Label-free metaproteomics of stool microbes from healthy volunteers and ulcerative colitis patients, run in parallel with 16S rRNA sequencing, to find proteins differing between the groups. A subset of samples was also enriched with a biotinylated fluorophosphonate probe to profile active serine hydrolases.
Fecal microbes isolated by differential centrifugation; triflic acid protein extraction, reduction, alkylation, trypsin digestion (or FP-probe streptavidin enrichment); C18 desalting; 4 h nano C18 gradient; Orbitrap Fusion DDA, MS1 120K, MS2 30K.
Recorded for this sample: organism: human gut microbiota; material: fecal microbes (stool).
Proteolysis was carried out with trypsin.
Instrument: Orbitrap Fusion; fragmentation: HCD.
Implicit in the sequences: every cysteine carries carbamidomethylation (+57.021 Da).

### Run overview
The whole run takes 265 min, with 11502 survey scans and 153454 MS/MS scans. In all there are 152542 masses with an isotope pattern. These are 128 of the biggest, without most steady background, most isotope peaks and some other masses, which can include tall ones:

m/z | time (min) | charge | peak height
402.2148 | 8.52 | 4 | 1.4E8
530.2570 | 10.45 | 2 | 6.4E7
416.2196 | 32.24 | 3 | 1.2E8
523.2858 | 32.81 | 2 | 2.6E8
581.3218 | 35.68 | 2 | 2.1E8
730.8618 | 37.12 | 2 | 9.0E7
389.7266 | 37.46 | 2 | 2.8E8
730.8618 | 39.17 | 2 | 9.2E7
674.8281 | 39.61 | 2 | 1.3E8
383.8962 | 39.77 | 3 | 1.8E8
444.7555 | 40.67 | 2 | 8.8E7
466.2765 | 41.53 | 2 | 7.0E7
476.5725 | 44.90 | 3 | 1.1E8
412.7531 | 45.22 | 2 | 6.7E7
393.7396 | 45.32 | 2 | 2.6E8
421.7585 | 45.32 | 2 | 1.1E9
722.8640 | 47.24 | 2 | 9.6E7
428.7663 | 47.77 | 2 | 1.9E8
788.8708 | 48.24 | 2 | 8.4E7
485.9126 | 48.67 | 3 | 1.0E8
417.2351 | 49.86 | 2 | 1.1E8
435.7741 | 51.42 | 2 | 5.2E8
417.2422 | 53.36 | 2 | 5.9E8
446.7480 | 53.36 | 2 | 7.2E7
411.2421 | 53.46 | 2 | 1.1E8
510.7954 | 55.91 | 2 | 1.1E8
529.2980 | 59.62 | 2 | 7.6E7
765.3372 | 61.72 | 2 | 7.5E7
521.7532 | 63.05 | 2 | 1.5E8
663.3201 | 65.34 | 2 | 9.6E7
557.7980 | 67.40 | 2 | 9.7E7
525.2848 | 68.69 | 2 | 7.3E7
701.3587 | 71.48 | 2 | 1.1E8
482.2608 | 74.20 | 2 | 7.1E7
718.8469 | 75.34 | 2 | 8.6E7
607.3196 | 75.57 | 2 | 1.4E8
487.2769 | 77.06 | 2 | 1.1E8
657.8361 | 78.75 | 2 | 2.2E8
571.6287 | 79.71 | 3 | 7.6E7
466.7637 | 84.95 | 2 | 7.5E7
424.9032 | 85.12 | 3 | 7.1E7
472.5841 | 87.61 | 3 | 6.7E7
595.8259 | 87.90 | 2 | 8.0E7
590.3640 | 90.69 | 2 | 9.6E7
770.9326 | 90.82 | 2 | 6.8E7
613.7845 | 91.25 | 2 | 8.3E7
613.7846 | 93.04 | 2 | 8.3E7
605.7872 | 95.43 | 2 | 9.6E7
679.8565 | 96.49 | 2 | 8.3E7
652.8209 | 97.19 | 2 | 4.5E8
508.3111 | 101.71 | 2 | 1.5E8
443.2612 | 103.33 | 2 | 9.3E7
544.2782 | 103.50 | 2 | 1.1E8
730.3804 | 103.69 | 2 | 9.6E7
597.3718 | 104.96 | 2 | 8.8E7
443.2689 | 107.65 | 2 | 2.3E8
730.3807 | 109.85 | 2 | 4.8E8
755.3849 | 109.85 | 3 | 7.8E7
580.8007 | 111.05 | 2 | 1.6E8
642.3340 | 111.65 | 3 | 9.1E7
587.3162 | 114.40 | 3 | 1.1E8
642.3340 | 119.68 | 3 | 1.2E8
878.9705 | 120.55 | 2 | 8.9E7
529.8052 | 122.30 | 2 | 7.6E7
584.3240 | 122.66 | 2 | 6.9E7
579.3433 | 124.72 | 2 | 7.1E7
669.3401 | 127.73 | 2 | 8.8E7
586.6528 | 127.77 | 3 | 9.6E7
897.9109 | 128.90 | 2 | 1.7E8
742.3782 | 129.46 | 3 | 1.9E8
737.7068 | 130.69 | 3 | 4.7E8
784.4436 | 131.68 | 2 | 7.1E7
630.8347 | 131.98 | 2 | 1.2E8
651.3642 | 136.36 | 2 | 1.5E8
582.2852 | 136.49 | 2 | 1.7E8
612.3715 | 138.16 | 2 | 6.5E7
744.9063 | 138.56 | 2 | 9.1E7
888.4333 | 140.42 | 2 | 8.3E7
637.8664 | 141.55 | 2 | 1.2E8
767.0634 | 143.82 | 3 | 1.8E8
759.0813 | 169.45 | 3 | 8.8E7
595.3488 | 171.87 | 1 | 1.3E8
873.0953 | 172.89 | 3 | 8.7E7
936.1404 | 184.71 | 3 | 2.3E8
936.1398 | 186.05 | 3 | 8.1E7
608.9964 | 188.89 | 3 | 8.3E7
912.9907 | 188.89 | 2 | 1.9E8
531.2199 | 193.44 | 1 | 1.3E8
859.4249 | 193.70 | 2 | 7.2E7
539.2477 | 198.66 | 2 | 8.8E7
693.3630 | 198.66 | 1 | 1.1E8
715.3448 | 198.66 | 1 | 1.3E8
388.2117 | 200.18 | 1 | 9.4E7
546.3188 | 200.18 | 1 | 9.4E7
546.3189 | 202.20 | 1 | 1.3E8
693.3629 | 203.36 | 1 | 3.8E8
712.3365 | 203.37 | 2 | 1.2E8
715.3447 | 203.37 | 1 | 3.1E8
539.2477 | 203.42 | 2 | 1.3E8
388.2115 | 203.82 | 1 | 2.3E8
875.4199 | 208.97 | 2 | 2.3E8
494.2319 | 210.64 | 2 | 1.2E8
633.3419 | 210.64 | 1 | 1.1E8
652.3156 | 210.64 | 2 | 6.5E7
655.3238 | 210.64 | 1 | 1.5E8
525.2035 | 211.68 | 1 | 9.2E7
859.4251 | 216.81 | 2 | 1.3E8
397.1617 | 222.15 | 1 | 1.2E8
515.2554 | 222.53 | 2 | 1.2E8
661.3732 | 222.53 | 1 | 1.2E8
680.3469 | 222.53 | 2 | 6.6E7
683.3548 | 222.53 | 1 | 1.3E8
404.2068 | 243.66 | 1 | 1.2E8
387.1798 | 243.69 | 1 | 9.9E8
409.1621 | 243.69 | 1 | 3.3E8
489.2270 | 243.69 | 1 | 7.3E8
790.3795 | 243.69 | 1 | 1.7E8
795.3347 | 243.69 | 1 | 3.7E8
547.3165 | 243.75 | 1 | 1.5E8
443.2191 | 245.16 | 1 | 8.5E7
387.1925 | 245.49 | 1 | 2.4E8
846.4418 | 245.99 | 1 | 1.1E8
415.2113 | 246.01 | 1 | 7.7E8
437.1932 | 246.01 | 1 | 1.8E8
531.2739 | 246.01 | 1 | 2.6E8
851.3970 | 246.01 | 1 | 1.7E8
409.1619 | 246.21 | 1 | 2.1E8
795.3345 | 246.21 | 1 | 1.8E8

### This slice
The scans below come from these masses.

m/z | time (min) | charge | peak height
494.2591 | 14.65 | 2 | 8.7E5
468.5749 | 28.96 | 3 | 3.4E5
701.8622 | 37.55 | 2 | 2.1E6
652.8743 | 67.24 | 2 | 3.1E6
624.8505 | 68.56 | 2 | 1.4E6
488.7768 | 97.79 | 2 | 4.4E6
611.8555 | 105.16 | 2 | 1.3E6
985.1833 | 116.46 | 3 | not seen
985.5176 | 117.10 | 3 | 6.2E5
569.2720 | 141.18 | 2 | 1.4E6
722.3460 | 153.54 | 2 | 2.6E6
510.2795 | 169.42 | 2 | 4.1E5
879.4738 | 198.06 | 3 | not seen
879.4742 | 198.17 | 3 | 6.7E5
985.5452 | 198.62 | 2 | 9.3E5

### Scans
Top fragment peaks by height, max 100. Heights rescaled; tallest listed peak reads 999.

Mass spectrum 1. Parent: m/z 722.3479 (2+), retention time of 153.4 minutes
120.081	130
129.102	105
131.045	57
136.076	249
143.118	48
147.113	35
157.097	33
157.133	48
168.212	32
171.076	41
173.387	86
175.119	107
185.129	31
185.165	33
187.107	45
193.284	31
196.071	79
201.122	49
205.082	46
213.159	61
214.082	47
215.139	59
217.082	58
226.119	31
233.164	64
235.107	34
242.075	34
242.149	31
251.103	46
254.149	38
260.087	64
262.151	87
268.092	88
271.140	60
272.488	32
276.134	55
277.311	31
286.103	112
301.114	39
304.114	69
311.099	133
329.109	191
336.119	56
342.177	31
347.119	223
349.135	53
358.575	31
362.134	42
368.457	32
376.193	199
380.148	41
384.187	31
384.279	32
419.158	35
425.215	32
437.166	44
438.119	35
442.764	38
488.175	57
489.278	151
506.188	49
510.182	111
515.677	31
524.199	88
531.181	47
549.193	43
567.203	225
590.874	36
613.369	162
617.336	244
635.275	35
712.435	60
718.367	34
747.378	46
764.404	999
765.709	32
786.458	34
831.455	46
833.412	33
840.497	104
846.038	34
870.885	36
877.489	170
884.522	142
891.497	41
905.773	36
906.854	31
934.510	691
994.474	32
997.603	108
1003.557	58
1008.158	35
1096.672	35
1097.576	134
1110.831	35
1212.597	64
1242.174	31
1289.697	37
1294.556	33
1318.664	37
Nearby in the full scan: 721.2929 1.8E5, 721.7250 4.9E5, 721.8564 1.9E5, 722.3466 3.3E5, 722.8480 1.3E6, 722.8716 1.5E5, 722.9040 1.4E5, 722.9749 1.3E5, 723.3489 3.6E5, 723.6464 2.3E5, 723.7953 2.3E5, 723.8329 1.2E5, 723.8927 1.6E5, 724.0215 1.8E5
First choice: (carb)-STDYGIFQINSR (prob. 0.90)
Fragment matches: 175.119 (y1); 262.151 (y2); 376.193 (y3); 489.278 (y4); 617.336 (y5); 764.404 (y6); 877.489 (y7); 934.510 (y8); 1097.576 (y9); 1212.597 (y10); 131.045 (b1); 347.119 (b3); 510.182 (b4); 567.203 (b5); 747.378 (y6-NH3); 214.082 (b2-H2O); 329.109 (b3-H2O); 549.193 (b5-H2O); 217.082 (int(TD)); 242.149 (int(QI)); 276.134 (int(FQ)); 336.119 (int(DYG)); 362.134 (int(TDY-H2O)); 380.148 (int(TDY)); 437.166 (int(TDYG)); 120.081 (imm(F)); 136.076 (imm(Y))

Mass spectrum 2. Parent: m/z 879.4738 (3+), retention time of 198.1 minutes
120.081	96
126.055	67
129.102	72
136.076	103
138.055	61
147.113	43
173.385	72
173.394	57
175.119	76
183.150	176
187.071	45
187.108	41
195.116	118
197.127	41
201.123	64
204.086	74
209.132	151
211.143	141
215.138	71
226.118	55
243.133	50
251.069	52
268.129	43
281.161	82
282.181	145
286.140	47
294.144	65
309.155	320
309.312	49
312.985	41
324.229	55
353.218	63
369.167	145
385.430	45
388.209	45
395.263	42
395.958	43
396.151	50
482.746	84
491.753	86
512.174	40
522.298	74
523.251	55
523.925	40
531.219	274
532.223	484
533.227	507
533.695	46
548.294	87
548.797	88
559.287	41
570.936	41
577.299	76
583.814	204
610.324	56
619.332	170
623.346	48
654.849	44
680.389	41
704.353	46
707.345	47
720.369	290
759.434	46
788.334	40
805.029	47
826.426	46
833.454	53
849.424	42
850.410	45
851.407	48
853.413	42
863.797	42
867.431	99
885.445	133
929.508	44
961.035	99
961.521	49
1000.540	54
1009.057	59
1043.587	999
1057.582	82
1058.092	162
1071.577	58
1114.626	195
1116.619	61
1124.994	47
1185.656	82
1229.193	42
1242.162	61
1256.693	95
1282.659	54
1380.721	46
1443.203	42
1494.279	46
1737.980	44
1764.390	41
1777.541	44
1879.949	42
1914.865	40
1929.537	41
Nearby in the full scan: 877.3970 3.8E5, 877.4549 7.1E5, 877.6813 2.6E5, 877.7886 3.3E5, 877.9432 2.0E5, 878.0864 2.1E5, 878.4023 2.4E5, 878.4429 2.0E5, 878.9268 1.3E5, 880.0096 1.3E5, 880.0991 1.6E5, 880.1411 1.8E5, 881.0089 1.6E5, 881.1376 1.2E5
First choice: (ac)-ATPPNPPPPSTPIAAAAPLLPAEFTR (prob. 0.90)
Fragment matches: 175.119 (y1); 720.369 (y6); 833.454 (y7); 1043.587 (y9); 522.298 (y9++); 1114.626 (y10); 1185.656 (y11); 1256.693 (y12); 1009.057 (y20++); 1057.582 (y21++); 523.251 (b5); 1380.721 (b14); 268.129 (y4-NH3++); 929.508 (y8-NH3); 1000.540 (y20-NH3++); 294.144 (b3-H2O); 187.108 (a2); 282.181 (int(PIA)); 286.140 (int(PST)); 309.155 (int(PPN)); 324.229 (int(PLL)); 353.218 (int(PIAA)); 395.263 (int(APLL)); 577.299 (int(PPPPST)); 120.081 (imm(F)); 1058.092 (y21++ isotope)

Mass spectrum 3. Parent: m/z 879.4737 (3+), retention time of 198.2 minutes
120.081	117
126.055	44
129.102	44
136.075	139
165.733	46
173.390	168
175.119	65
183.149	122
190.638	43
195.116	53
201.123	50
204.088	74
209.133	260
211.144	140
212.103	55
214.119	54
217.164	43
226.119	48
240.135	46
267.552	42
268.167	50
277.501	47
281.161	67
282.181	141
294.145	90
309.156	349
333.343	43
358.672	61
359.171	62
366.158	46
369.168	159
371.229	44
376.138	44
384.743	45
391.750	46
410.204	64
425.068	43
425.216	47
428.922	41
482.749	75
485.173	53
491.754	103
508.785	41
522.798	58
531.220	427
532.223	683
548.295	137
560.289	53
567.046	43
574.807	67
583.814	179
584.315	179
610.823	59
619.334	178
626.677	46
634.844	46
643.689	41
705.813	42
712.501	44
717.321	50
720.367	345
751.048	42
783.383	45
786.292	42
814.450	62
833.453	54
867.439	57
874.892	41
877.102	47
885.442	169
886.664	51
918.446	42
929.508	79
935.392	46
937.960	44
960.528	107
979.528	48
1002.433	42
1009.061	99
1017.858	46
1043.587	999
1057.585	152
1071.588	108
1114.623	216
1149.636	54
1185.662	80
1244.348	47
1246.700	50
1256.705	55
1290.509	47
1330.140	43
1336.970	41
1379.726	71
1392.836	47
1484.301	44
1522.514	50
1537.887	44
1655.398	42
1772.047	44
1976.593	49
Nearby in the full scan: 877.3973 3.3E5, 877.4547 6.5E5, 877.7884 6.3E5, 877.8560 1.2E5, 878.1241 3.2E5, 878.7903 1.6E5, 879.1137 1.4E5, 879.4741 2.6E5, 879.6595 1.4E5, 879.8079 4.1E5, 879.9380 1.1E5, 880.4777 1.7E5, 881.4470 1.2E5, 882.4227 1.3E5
Same precursor as scan 2 and at about the same time. Shared peaks include that scan's y6, y7, y9, y10, y11, y12, y20++ and y21++.
First choice: (ac)-ATPPNPPPPSTPIAAAAPLLPAEFTR (prob. 0.90)
Fragment matches: 175.119 (y1); 720.367 (y6); 833.453 (y7); 1043.587 (y9); 1114.623 (y10); 1185.662 (y11); 1256.705 (y12); 1537.887 (y15); 960.528 (y19++); 1009.061 (y20++); 1057.585 (y21++); 929.508 (y8-NH3); 294.145 (b3-H2O); 214.119 (int(AAA)); 240.135 (int(AAP)); 282.181 (int(PIA)); 309.156 (int(PPN)); 410.204 (int(TPPN)); 120.081 (imm(F))

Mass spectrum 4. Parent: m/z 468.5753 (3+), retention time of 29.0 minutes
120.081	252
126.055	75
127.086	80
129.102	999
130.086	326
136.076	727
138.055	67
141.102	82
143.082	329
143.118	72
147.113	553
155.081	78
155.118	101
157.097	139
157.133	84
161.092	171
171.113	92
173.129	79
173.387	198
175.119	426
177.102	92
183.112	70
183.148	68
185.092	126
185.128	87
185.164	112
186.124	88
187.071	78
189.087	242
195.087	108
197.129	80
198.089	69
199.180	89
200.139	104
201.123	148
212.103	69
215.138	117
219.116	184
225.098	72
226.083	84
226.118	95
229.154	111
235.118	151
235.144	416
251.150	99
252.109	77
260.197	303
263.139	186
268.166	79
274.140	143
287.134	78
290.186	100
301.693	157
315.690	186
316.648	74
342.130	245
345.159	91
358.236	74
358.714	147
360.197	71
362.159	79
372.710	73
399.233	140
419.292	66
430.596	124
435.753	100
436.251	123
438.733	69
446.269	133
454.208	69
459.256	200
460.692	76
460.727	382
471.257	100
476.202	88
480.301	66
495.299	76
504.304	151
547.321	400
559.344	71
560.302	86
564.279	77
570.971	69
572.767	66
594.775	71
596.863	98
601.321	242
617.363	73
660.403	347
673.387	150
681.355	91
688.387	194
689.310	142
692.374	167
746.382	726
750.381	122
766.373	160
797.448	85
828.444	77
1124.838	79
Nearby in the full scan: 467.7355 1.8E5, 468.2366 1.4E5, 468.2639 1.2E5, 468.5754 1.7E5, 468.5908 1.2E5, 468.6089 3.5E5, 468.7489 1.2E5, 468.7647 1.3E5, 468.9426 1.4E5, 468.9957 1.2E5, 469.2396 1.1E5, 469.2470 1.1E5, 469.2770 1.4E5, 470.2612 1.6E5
First choice: SHHNVGGLPEDLK with an M+1 precursor (prob. 0.45); alternatively SHHNVGGLPEDIK with an M+1 precursor (prob. 0.45)
The sequence fits with Ile and with Leu.
Fragment matches for the leading candidate: 147.113 (y1); 260.197 (y2); 601.321 (y5); 828.444 (y8); 225.098 (b2); 362.159 (b3); 476.202 (b4); 316.648 (b6++); 689.310 (b7); 345.159 (b7++); 129.102 (y1-H2O); 130.086 (y1-NH3)

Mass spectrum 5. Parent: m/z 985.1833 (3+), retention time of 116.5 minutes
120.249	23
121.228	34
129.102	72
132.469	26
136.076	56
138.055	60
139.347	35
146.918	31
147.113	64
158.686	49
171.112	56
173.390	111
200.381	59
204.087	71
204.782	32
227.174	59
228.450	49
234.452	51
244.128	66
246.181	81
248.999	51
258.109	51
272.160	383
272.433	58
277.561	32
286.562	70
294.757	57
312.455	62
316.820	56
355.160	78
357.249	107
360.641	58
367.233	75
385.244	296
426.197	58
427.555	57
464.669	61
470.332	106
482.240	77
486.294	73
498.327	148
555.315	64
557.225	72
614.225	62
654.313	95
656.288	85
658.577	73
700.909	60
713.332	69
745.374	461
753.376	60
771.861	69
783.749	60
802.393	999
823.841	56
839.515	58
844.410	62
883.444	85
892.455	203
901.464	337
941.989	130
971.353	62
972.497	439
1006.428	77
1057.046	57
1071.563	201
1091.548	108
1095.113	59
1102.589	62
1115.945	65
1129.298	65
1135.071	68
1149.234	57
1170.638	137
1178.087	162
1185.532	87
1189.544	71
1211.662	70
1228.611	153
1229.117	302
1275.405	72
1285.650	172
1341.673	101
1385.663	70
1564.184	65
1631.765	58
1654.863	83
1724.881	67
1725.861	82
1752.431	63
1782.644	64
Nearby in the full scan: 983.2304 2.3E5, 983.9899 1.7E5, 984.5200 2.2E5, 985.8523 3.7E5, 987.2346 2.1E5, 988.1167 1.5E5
First choice: SGIVLTTATQEKPQEAEVVAVGPGTEDVK (prob. 0.90)
Fragment matches: 147.113 (y1); 246.181 (y2); 745.374 (y7); 802.393 (y8); 901.464 (y9); 972.497 (y10); 1071.563 (y11); 1170.638 (y12); 1724.881 (y17); 1654.863 (b16); 892.455 (b17++); 941.989 (b18++); 129.102 (y1-H2O); 883.444 (y9-H2O); 1211.662 (b12-H2O); 355.160 (int(PQE)); 426.197 (int(PQEA)); 654.313 (int(PQEAEV))

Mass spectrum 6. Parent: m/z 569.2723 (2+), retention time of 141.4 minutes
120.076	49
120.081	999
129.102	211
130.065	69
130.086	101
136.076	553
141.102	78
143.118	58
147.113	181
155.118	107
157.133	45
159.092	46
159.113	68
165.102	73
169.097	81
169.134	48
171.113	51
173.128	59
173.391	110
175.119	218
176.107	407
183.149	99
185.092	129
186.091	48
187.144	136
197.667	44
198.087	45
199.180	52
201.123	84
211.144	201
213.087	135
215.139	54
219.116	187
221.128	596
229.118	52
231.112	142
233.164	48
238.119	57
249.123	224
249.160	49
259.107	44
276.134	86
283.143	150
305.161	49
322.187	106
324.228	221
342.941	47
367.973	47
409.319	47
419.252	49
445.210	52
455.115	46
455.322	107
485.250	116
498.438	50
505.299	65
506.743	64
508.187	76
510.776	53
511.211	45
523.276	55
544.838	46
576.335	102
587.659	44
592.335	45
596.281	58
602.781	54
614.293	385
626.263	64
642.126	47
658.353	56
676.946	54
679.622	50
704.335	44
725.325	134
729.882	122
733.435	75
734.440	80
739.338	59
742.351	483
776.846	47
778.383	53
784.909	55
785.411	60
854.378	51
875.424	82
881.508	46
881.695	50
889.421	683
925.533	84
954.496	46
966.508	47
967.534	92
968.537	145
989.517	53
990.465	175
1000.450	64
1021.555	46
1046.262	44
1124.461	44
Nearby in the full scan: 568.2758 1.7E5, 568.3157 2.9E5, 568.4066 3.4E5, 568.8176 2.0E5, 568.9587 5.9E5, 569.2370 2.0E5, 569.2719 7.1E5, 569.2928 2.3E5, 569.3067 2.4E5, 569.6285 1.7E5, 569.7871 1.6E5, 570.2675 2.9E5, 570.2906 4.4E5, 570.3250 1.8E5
First choice: FTFQEYFR (prob. 0.99)
Fragment matches: 175.119 (y1); 322.187 (y2); 485.250 (y3); 614.293 (y4); 742.351 (y5); 889.421 (y6); 445.210 (y6++); 990.465 (y7); 249.123 (b2); 305.161 (y2-NH3); 596.281 (y4-H2O); 725.325 (y5-NH3); 231.112 (b2-H2O); 221.128 (a2); 276.134 (int(FQ)); 120.081 (imm(F)); 136.076 (imm(Y))

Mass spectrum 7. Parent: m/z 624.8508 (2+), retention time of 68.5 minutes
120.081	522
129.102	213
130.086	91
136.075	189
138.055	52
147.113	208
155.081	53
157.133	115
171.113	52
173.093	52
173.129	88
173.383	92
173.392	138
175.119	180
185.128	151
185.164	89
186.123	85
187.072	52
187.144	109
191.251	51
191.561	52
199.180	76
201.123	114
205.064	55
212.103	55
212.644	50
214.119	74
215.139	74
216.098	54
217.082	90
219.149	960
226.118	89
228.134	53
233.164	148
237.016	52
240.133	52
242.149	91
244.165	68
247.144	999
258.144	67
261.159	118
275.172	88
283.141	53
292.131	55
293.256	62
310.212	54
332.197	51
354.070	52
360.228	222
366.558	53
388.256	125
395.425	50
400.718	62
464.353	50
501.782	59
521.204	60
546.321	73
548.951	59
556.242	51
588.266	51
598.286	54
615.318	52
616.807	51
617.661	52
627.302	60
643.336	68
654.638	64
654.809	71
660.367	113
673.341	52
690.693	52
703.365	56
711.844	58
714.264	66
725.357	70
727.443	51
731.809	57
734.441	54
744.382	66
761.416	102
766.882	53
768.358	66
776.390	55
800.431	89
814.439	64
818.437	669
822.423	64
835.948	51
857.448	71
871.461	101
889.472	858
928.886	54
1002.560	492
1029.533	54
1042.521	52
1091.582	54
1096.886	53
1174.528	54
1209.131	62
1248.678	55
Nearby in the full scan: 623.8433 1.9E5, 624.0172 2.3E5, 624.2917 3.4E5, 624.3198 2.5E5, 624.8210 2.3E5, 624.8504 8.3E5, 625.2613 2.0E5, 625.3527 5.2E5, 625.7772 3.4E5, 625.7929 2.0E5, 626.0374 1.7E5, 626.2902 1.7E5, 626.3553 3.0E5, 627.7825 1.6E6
First choice: VFLAGTNSALQK (prob. 0.99)
Fragment matches: 147.113 (y1); 275.172 (y2); 388.256 (y3); 546.321 (y5); 660.367 (y6); 761.416 (y7); 818.437 (y8); 889.472 (y9); 1002.560 (y10); 501.782 (y10++); 247.144 (b2); 360.228 (b3); 129.102 (y1-H2O); 130.086 (y1-NH3); 258.144 (y2-NH3); 643.336 (y6-NH3); 744.382 (y7-NH3); 800.431 (y8-H2O); 400.718 (y8-H2O++); 871.461 (y9-H2O); 219.149 (a2); 157.133 (int(LA-CO)); 185.128 (int(LA)); 216.098 (int(TN)); 233.164 (int(FL-CO)); 242.149 (int(LQ)); 261.159 (int(FL)); 332.197 (int(FLA)); 120.081 (imm(F))

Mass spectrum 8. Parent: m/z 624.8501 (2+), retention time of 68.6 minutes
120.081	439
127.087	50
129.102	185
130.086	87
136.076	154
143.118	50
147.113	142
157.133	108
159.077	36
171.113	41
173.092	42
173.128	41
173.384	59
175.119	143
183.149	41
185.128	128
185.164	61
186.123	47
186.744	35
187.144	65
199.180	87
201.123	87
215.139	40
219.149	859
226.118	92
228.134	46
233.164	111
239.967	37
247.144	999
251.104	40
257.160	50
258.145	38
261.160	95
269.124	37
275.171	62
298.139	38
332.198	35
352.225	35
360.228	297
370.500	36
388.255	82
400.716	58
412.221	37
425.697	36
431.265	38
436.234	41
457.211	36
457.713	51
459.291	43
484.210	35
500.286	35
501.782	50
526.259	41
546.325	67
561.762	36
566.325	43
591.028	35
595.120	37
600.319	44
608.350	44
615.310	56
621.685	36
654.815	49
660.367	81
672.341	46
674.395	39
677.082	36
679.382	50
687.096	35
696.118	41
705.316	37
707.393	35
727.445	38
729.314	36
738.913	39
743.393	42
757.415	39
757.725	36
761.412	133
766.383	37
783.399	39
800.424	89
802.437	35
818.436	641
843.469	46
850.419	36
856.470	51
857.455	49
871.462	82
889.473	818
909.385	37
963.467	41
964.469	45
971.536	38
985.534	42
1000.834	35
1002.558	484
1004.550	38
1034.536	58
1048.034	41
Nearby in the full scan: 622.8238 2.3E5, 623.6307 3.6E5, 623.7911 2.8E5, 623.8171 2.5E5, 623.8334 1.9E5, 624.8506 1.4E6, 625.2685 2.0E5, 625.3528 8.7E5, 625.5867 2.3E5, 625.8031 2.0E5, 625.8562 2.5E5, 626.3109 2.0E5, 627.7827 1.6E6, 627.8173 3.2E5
The same precursor as scan 7 and at about the same time. The peaks in common include scan 7's y3, y5, y6, y7, y8, y9, y10 and y10++.
First choice: VFLAGTNSALQK (prob. 0.99)
Fragment matches: 147.113 (y1); 275.171 (y2); 388.255 (y3); 459.291 (y4); 546.325 (y5); 660.367 (y6); 761.412 (y7); 818.436 (y8); 889.473 (y9); 1002.558 (y10); 501.782 (y10++); 247.144 (b2); 360.228 (b3); 431.265 (b4); 129.102 (y1-H2O); 130.086 (y1-NH3); 257.160 (y2-H2O); 258.145 (y2-NH3); 800.424 (y8-H2O); 400.716 (y8-H2O++); 871.462 (y9-H2O); 436.234 (y9-H2O++); 985.534 (y10-NH3); 219.149 (a2); 157.133 (int(LA-CO)); 159.077 (int(GT)); 185.128 (int(LA)); 233.164 (int(FL-CO)); 261.160 (int(FL)); 332.198 (int(FLA)); 120.081 (imm(F))

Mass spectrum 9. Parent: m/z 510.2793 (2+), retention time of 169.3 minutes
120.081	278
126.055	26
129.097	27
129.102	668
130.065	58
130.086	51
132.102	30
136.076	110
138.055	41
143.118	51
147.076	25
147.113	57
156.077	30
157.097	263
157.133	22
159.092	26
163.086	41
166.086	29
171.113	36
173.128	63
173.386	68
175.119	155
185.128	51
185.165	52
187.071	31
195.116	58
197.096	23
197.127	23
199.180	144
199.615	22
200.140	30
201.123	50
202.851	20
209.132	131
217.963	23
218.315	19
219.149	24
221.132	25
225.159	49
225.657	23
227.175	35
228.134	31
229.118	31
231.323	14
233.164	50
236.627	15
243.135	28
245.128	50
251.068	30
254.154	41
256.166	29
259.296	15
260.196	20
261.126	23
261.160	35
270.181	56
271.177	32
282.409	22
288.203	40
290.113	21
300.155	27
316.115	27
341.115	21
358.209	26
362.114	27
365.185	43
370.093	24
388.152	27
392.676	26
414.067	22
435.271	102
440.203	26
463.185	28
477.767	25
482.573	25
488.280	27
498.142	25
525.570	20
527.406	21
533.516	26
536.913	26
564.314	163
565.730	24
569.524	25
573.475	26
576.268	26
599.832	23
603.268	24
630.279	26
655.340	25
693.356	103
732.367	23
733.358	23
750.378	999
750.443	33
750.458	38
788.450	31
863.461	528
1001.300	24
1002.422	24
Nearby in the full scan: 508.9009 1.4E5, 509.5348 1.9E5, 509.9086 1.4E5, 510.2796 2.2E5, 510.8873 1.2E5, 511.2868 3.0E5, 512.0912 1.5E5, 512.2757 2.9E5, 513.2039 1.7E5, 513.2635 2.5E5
First choice: (carb)-IIGEEFIR (prob. 0.85)
Fragment matches: 175.119 (y1); 288.203 (y2); 435.271 (y3); 564.314 (y4); 693.356 (y5); 750.378 (y6); 863.461 (y7); 157.097 (b1); 270.181 (b2); 271.177 (y2-NH3); 733.358 (y6-NH3); 129.102 (a1); 143.118 (int(IG-CO)); 171.113 (int(IG)); 187.071 (int(GE)); 233.164 (int(FI-CO)); 261.160 (int(FI)); 300.155 (int(IGE)); 316.115 (int(GEE)); 463.185 (int(GEEF)); 120.081 (imm(F))

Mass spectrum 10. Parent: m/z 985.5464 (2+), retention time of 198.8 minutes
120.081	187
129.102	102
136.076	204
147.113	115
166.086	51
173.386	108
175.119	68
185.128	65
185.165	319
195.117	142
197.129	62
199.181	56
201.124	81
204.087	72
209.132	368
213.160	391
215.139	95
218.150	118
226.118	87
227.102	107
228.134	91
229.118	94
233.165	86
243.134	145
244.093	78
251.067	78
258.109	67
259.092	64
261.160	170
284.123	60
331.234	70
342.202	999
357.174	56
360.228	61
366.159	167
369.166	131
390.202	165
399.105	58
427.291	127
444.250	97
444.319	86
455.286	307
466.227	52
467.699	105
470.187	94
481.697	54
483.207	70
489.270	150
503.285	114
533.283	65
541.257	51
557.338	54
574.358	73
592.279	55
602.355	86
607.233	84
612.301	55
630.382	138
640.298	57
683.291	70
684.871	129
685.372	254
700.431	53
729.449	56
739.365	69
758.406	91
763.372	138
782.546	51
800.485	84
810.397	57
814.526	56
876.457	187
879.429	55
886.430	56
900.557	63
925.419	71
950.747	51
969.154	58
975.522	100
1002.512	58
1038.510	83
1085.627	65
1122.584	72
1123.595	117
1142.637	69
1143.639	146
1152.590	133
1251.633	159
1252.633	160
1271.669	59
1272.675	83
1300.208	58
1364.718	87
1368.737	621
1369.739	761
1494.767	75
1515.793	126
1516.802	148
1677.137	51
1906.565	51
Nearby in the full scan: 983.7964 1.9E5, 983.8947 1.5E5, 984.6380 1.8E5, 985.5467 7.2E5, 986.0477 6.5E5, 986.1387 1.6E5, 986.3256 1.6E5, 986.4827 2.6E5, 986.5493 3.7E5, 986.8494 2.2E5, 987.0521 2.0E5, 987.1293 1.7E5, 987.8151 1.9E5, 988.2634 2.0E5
First choice: LVELFPEGGEVAVADLIAK (prob. 0.99)
Fragment matches: 147.113 (y1); 218.150 (y2); 331.234 (y3); 444.319 (y4); 630.382 (y6); 729.449 (y7); 800.485 (y8); 1085.627 (y11); 1142.637 (y12); 1368.737 (y14); 684.871 (y14++); 1515.793 (y15); 758.406 (y15++); 213.160 (b2); 342.202 (b3); 455.286 (b4); 602.355 (b5); 129.102 (y1-H2O); 201.124 (y2-NH3); 427.291 (y4-NH3); 1152.590 (b11-H2O); 185.165 (a2); 574.358 (a5); 244.093 (int(EGG)); 284.123 (int(PEG)); 357.174 (int(GEVA)); 390.202 (int(ELF)); 470.187 (int(PEGGE)); 489.270 (int(VELF)); 120.081 (imm(F)); 1369.739 (y14 isotope); 1516.802 (y15 isotope)

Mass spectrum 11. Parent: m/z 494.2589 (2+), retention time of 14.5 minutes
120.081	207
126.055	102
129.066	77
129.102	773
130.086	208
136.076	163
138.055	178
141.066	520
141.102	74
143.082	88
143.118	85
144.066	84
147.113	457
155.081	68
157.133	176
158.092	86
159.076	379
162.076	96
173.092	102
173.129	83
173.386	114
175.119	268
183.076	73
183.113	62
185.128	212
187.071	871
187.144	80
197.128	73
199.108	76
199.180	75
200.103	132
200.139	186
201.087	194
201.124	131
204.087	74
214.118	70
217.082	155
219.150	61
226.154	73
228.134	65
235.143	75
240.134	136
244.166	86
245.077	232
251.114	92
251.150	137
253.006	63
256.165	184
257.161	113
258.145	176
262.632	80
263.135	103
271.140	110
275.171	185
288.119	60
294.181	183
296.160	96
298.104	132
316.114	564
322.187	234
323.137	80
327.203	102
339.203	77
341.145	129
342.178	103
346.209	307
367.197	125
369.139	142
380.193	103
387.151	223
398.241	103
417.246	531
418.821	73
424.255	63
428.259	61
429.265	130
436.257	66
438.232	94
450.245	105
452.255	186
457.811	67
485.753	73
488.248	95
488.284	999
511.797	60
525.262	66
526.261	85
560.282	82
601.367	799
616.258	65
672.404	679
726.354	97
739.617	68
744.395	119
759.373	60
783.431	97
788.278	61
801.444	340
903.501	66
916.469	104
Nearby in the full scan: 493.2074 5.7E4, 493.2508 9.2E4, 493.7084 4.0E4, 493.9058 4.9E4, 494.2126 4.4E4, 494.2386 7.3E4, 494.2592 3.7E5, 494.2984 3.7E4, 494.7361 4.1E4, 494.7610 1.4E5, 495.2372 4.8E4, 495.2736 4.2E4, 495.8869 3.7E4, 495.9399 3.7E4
First choice: EDAAIAIER (prob. 0.90)
Fragment matches: 175.119 (y1); 417.246 (y3); 488.284 (y4); 601.367 (y5); 672.404 (y6); 245.077 (b2); 316.114 (b3); 387.151 (b4); 158.092 (y1-NH3); 298.104 (b3-H2O); 369.139 (b4-H2O); 217.082 (a2); 288.119 (a3); 256.165 (int(AAI)); 327.203 (int(AAIA))

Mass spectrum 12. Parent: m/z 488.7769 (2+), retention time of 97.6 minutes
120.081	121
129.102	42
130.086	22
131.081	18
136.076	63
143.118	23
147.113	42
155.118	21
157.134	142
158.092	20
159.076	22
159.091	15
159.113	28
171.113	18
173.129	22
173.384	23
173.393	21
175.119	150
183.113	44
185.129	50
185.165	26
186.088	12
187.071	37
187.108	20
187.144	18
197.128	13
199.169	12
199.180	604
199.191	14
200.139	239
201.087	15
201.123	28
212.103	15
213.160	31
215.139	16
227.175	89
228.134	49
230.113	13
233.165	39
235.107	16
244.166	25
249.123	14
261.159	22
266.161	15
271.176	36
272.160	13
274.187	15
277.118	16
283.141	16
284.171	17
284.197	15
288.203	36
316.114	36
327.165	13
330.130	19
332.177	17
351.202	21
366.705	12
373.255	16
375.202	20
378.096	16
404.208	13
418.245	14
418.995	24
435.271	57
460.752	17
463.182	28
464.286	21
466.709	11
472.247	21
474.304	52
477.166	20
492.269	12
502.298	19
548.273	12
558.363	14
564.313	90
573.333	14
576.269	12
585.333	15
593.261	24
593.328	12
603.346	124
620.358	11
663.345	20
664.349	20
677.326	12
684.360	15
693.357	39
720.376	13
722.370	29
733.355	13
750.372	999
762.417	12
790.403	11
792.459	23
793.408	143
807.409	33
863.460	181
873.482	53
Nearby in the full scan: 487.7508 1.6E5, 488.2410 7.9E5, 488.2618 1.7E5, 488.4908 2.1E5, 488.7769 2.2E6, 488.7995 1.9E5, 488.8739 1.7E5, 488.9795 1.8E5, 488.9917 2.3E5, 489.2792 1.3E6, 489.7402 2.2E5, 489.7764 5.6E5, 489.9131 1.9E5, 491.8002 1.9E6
Compared with scan 9, this peptide measures about 43.00 Da lighter. The peaks in common include scan 9's y1, y2, y3, y4, y5, y6 and y7. Moved by the same mass: that scan's b2 to 227.175.
First choice: IIGEEFIR (prob. 0.98)
Fragment matches: 175.119 (y1); 288.203 (y2); 435.271 (y3); 564.313 (y4); 693.357 (y5); 750.372 (y6); 863.460 (y7); 227.175 (b2); 284.197 (b3); 158.092 (y1-NH3); 271.176 (y2-NH3); 418.245 (y3-NH3); 733.355 (y6-NH3); 199.180 (a2); 143.118 (int(IG-CO)); 159.076 (int(GE-CO)); 171.113 (int(IG)); 187.071 (int(GE)); 233.165 (int(FI-CO)); 249.123 (int(EF-CO)); 261.159 (int(FI)); 277.118 (int(EF)); 316.114 (int(GEE)); 463.182 (int(GEEF)); 120.081 (imm(F))

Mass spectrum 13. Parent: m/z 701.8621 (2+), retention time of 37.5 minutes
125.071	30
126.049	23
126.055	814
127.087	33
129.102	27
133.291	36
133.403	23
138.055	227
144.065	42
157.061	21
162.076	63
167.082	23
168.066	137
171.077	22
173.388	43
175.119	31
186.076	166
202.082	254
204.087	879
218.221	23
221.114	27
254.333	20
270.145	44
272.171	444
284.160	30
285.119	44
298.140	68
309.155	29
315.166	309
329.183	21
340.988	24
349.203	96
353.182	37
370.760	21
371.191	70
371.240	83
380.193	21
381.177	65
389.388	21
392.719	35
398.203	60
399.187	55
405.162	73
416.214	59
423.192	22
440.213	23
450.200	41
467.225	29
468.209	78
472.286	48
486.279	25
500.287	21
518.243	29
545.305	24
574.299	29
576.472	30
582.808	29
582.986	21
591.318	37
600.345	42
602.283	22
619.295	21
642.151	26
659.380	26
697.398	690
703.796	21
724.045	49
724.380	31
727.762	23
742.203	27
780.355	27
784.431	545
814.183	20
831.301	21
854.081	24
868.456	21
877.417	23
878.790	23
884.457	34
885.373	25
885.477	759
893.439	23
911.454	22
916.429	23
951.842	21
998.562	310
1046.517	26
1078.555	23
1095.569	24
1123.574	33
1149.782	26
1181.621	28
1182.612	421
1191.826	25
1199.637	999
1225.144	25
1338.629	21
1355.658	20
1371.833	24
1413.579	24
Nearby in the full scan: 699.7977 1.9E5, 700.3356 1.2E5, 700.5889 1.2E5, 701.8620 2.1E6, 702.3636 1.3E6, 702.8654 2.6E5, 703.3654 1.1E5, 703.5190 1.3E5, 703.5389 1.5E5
First choice: SN(hexnac)LTSPQTVPR (prob. 0.65); alternatively S(hexnac)NLTSPQTVPR (prob. 0.25)
Positional isomers that this scan does not fully resolve.
Fragment matches for the leading candidate: 175.119 (y1); 272.171 (y2); 371.240 (y3); 472.286 (y4); 600.345 (y5); 697.398 (y6); 349.203 (y6++); 784.431 (y7); 392.719 (y7++); 885.477 (y8); 998.562 (y9); 405.162 (b2); 518.243 (b3); 619.295 (b4); 868.456 (y8-NH3); 329.183 (int(QTV))

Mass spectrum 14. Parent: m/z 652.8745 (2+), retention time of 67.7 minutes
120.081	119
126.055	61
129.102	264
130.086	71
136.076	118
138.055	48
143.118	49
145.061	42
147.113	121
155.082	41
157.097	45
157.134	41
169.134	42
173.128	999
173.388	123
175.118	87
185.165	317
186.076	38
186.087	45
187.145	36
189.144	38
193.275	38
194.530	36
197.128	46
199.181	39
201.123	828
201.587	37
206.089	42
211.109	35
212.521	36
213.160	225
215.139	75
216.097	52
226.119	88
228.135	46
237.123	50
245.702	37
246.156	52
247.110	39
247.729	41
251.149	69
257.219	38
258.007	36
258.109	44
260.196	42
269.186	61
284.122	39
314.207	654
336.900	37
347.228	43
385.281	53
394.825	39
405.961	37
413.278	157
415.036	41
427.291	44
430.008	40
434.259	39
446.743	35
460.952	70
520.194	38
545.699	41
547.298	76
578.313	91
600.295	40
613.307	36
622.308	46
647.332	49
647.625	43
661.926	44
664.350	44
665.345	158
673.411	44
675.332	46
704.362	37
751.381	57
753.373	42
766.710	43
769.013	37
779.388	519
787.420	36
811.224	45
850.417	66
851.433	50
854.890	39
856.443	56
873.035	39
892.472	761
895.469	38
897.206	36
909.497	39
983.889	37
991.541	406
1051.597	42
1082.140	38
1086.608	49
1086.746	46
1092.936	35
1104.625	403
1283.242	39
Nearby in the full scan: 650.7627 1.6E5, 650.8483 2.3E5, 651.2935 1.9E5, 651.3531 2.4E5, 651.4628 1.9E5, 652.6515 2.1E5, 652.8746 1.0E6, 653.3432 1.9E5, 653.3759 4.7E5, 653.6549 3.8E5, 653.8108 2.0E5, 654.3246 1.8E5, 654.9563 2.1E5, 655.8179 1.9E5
First choice: TVLVINSGSSSIK (prob. 0.99)
Fragment matches: 147.113 (y1); 260.196 (y2); 347.228 (y3); 434.259 (y4); 578.313 (y6); 665.345 (y7); 779.388 (y8); 892.472 (y9); 446.743 (y9++); 991.541 (y10); 1104.625 (y11); 201.123 (b2); 314.207 (b3); 413.278 (b4); 129.102 (y1-H2O); 130.086 (y1-NH3); 647.332 (y7-H2O); 1086.608 (y11-H2O); 173.128 (a2); 385.281 (a4); 145.061 (int(SG)); 185.165 (int(VL-CO)); 213.160 (int(VL)); 228.135 (int(IN))

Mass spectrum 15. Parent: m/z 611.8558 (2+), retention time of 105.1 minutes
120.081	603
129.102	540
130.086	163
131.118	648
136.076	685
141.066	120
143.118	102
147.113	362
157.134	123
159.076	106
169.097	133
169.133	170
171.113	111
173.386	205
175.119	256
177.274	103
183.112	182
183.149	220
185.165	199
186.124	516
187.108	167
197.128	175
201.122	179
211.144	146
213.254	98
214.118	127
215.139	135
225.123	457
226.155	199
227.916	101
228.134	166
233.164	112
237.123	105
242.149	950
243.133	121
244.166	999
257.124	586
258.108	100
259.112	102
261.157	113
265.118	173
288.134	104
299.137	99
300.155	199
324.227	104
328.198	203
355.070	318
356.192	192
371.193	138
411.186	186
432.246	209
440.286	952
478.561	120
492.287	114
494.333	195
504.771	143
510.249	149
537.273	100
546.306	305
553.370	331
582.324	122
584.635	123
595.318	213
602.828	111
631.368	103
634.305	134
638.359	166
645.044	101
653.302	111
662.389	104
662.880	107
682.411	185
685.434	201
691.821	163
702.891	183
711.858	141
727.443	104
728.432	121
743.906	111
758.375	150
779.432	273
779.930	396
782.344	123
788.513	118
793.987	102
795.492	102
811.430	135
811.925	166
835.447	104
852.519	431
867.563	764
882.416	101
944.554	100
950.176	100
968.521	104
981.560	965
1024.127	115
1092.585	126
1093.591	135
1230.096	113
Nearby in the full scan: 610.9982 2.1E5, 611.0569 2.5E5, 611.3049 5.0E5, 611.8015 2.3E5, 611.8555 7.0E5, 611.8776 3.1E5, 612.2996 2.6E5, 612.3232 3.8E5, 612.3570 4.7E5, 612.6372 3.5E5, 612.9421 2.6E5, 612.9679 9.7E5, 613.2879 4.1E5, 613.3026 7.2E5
First choice: LQEGLEIPVPK (prob. 0.99)
Fragment matches: 147.113 (y1); 244.166 (y2); 440.286 (y4); 553.370 (y5); 682.411 (y6); 795.492 (y7); 852.519 (y8); 981.560 (y9); 242.149 (b2); 371.193 (b3); 129.102 (y1-H2O); 130.086 (y1-NH3); 226.155 (y2-H2O); 1092.585 (y10-NH3); 546.306 (y10-H2O++); 225.123 (b2-NH3); 411.186 (b4-NH3); 300.155 (int(EGL)); 1093.591 (y10-NH3 isotope)

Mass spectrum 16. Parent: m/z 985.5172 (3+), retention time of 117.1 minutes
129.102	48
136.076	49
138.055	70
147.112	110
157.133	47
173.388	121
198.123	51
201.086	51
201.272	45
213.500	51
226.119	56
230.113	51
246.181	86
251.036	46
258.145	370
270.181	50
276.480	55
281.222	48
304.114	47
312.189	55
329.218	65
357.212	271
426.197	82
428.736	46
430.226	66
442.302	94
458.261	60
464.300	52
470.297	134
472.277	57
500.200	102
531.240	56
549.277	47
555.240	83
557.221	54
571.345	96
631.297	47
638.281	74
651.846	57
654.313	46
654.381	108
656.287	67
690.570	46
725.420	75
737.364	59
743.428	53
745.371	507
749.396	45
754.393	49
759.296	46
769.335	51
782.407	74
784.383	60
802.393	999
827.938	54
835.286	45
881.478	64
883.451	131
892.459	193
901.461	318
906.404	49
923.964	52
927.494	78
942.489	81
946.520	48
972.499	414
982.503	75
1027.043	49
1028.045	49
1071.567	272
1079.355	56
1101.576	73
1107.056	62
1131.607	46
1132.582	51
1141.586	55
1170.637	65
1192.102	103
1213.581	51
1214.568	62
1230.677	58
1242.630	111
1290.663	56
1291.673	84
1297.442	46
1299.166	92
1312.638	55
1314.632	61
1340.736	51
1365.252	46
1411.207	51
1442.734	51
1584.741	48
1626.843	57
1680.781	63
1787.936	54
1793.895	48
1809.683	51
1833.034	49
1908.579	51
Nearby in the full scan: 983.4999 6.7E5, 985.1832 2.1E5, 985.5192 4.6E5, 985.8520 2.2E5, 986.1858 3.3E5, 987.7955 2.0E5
First choice: SGIVLTTATQEKPQEAEVVAVGPGTEDVK with an M+1 precursor (prob. 0.99)
Fragment matches: 147.112 (y1); 246.181 (y2); 745.371 (y7); 802.393 (y8); 901.461 (y9); 972.499 (y10); 1071.567 (y11); 1170.637 (y12); 1141.586 (y22++); 1192.102 (y23++); 1242.630 (y24++); 1299.166 (y25++); 258.145 (b3); 357.212 (b4); 470.297 (b5); 571.345 (b6); 743.428 (b8); 1101.576 (b11); 827.938 (b16++); 892.459 (b17++); 1027.043 (b20++); 129.102 (y1-H2O); 631.297 (y6-NH3); 784.383 (y8-H2O); 883.451 (y9-H2O); 1132.582 (y22-H2O++); 1290.663 (y25-NH3++); 654.381 (b7-H2O); 725.420 (b8-H2O); 329.218 (a4); 442.302 (a5); 198.123 (int(PQ-CO)); 201.086 (int(EA)); 226.119 (int(PQ)); 230.113 (int(TQ)); 270.181 (int(GIV)); 426.197 (int(PQEA)); 500.200 (int(PGTED)); 555.240 (int(PQEAE)); 654.313 (int(PQEAEV))

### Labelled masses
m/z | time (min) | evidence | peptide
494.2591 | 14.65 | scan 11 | EDAAIAIER
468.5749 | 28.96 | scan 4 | SHHNVGGLPEDLK with an M+1 precursor (I or L uncertain)
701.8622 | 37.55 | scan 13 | SN(hexnac)LTSPQTVPR (site uncertain)
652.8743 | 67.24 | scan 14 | TVLVINSGSSSIK
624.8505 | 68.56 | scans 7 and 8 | VFLAGTNSALQK
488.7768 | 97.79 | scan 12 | IIGEEFIR
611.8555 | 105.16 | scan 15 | LQEGLEIPVPK
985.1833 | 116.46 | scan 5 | SGIVLTTATQEKPQEAEVVAVGPGTEDVK
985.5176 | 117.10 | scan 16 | SGIVLTTATQEKPQEAEVVAVGPGTEDVK with an M+1 precursor
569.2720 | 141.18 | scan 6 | FTFQEYFR
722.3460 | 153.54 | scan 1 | (carb)-STDYGIFQINSR
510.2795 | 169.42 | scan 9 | (carb)-IIGEEFIR
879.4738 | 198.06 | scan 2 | (ac)-ATPPNPPPPSTPIAAAAPLLPAEFTR
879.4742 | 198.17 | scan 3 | (ac)-ATPPNPPPPSTPIAAAAPLLPAEFTR
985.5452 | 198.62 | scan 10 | LVELFPEGGEVAVADLIAK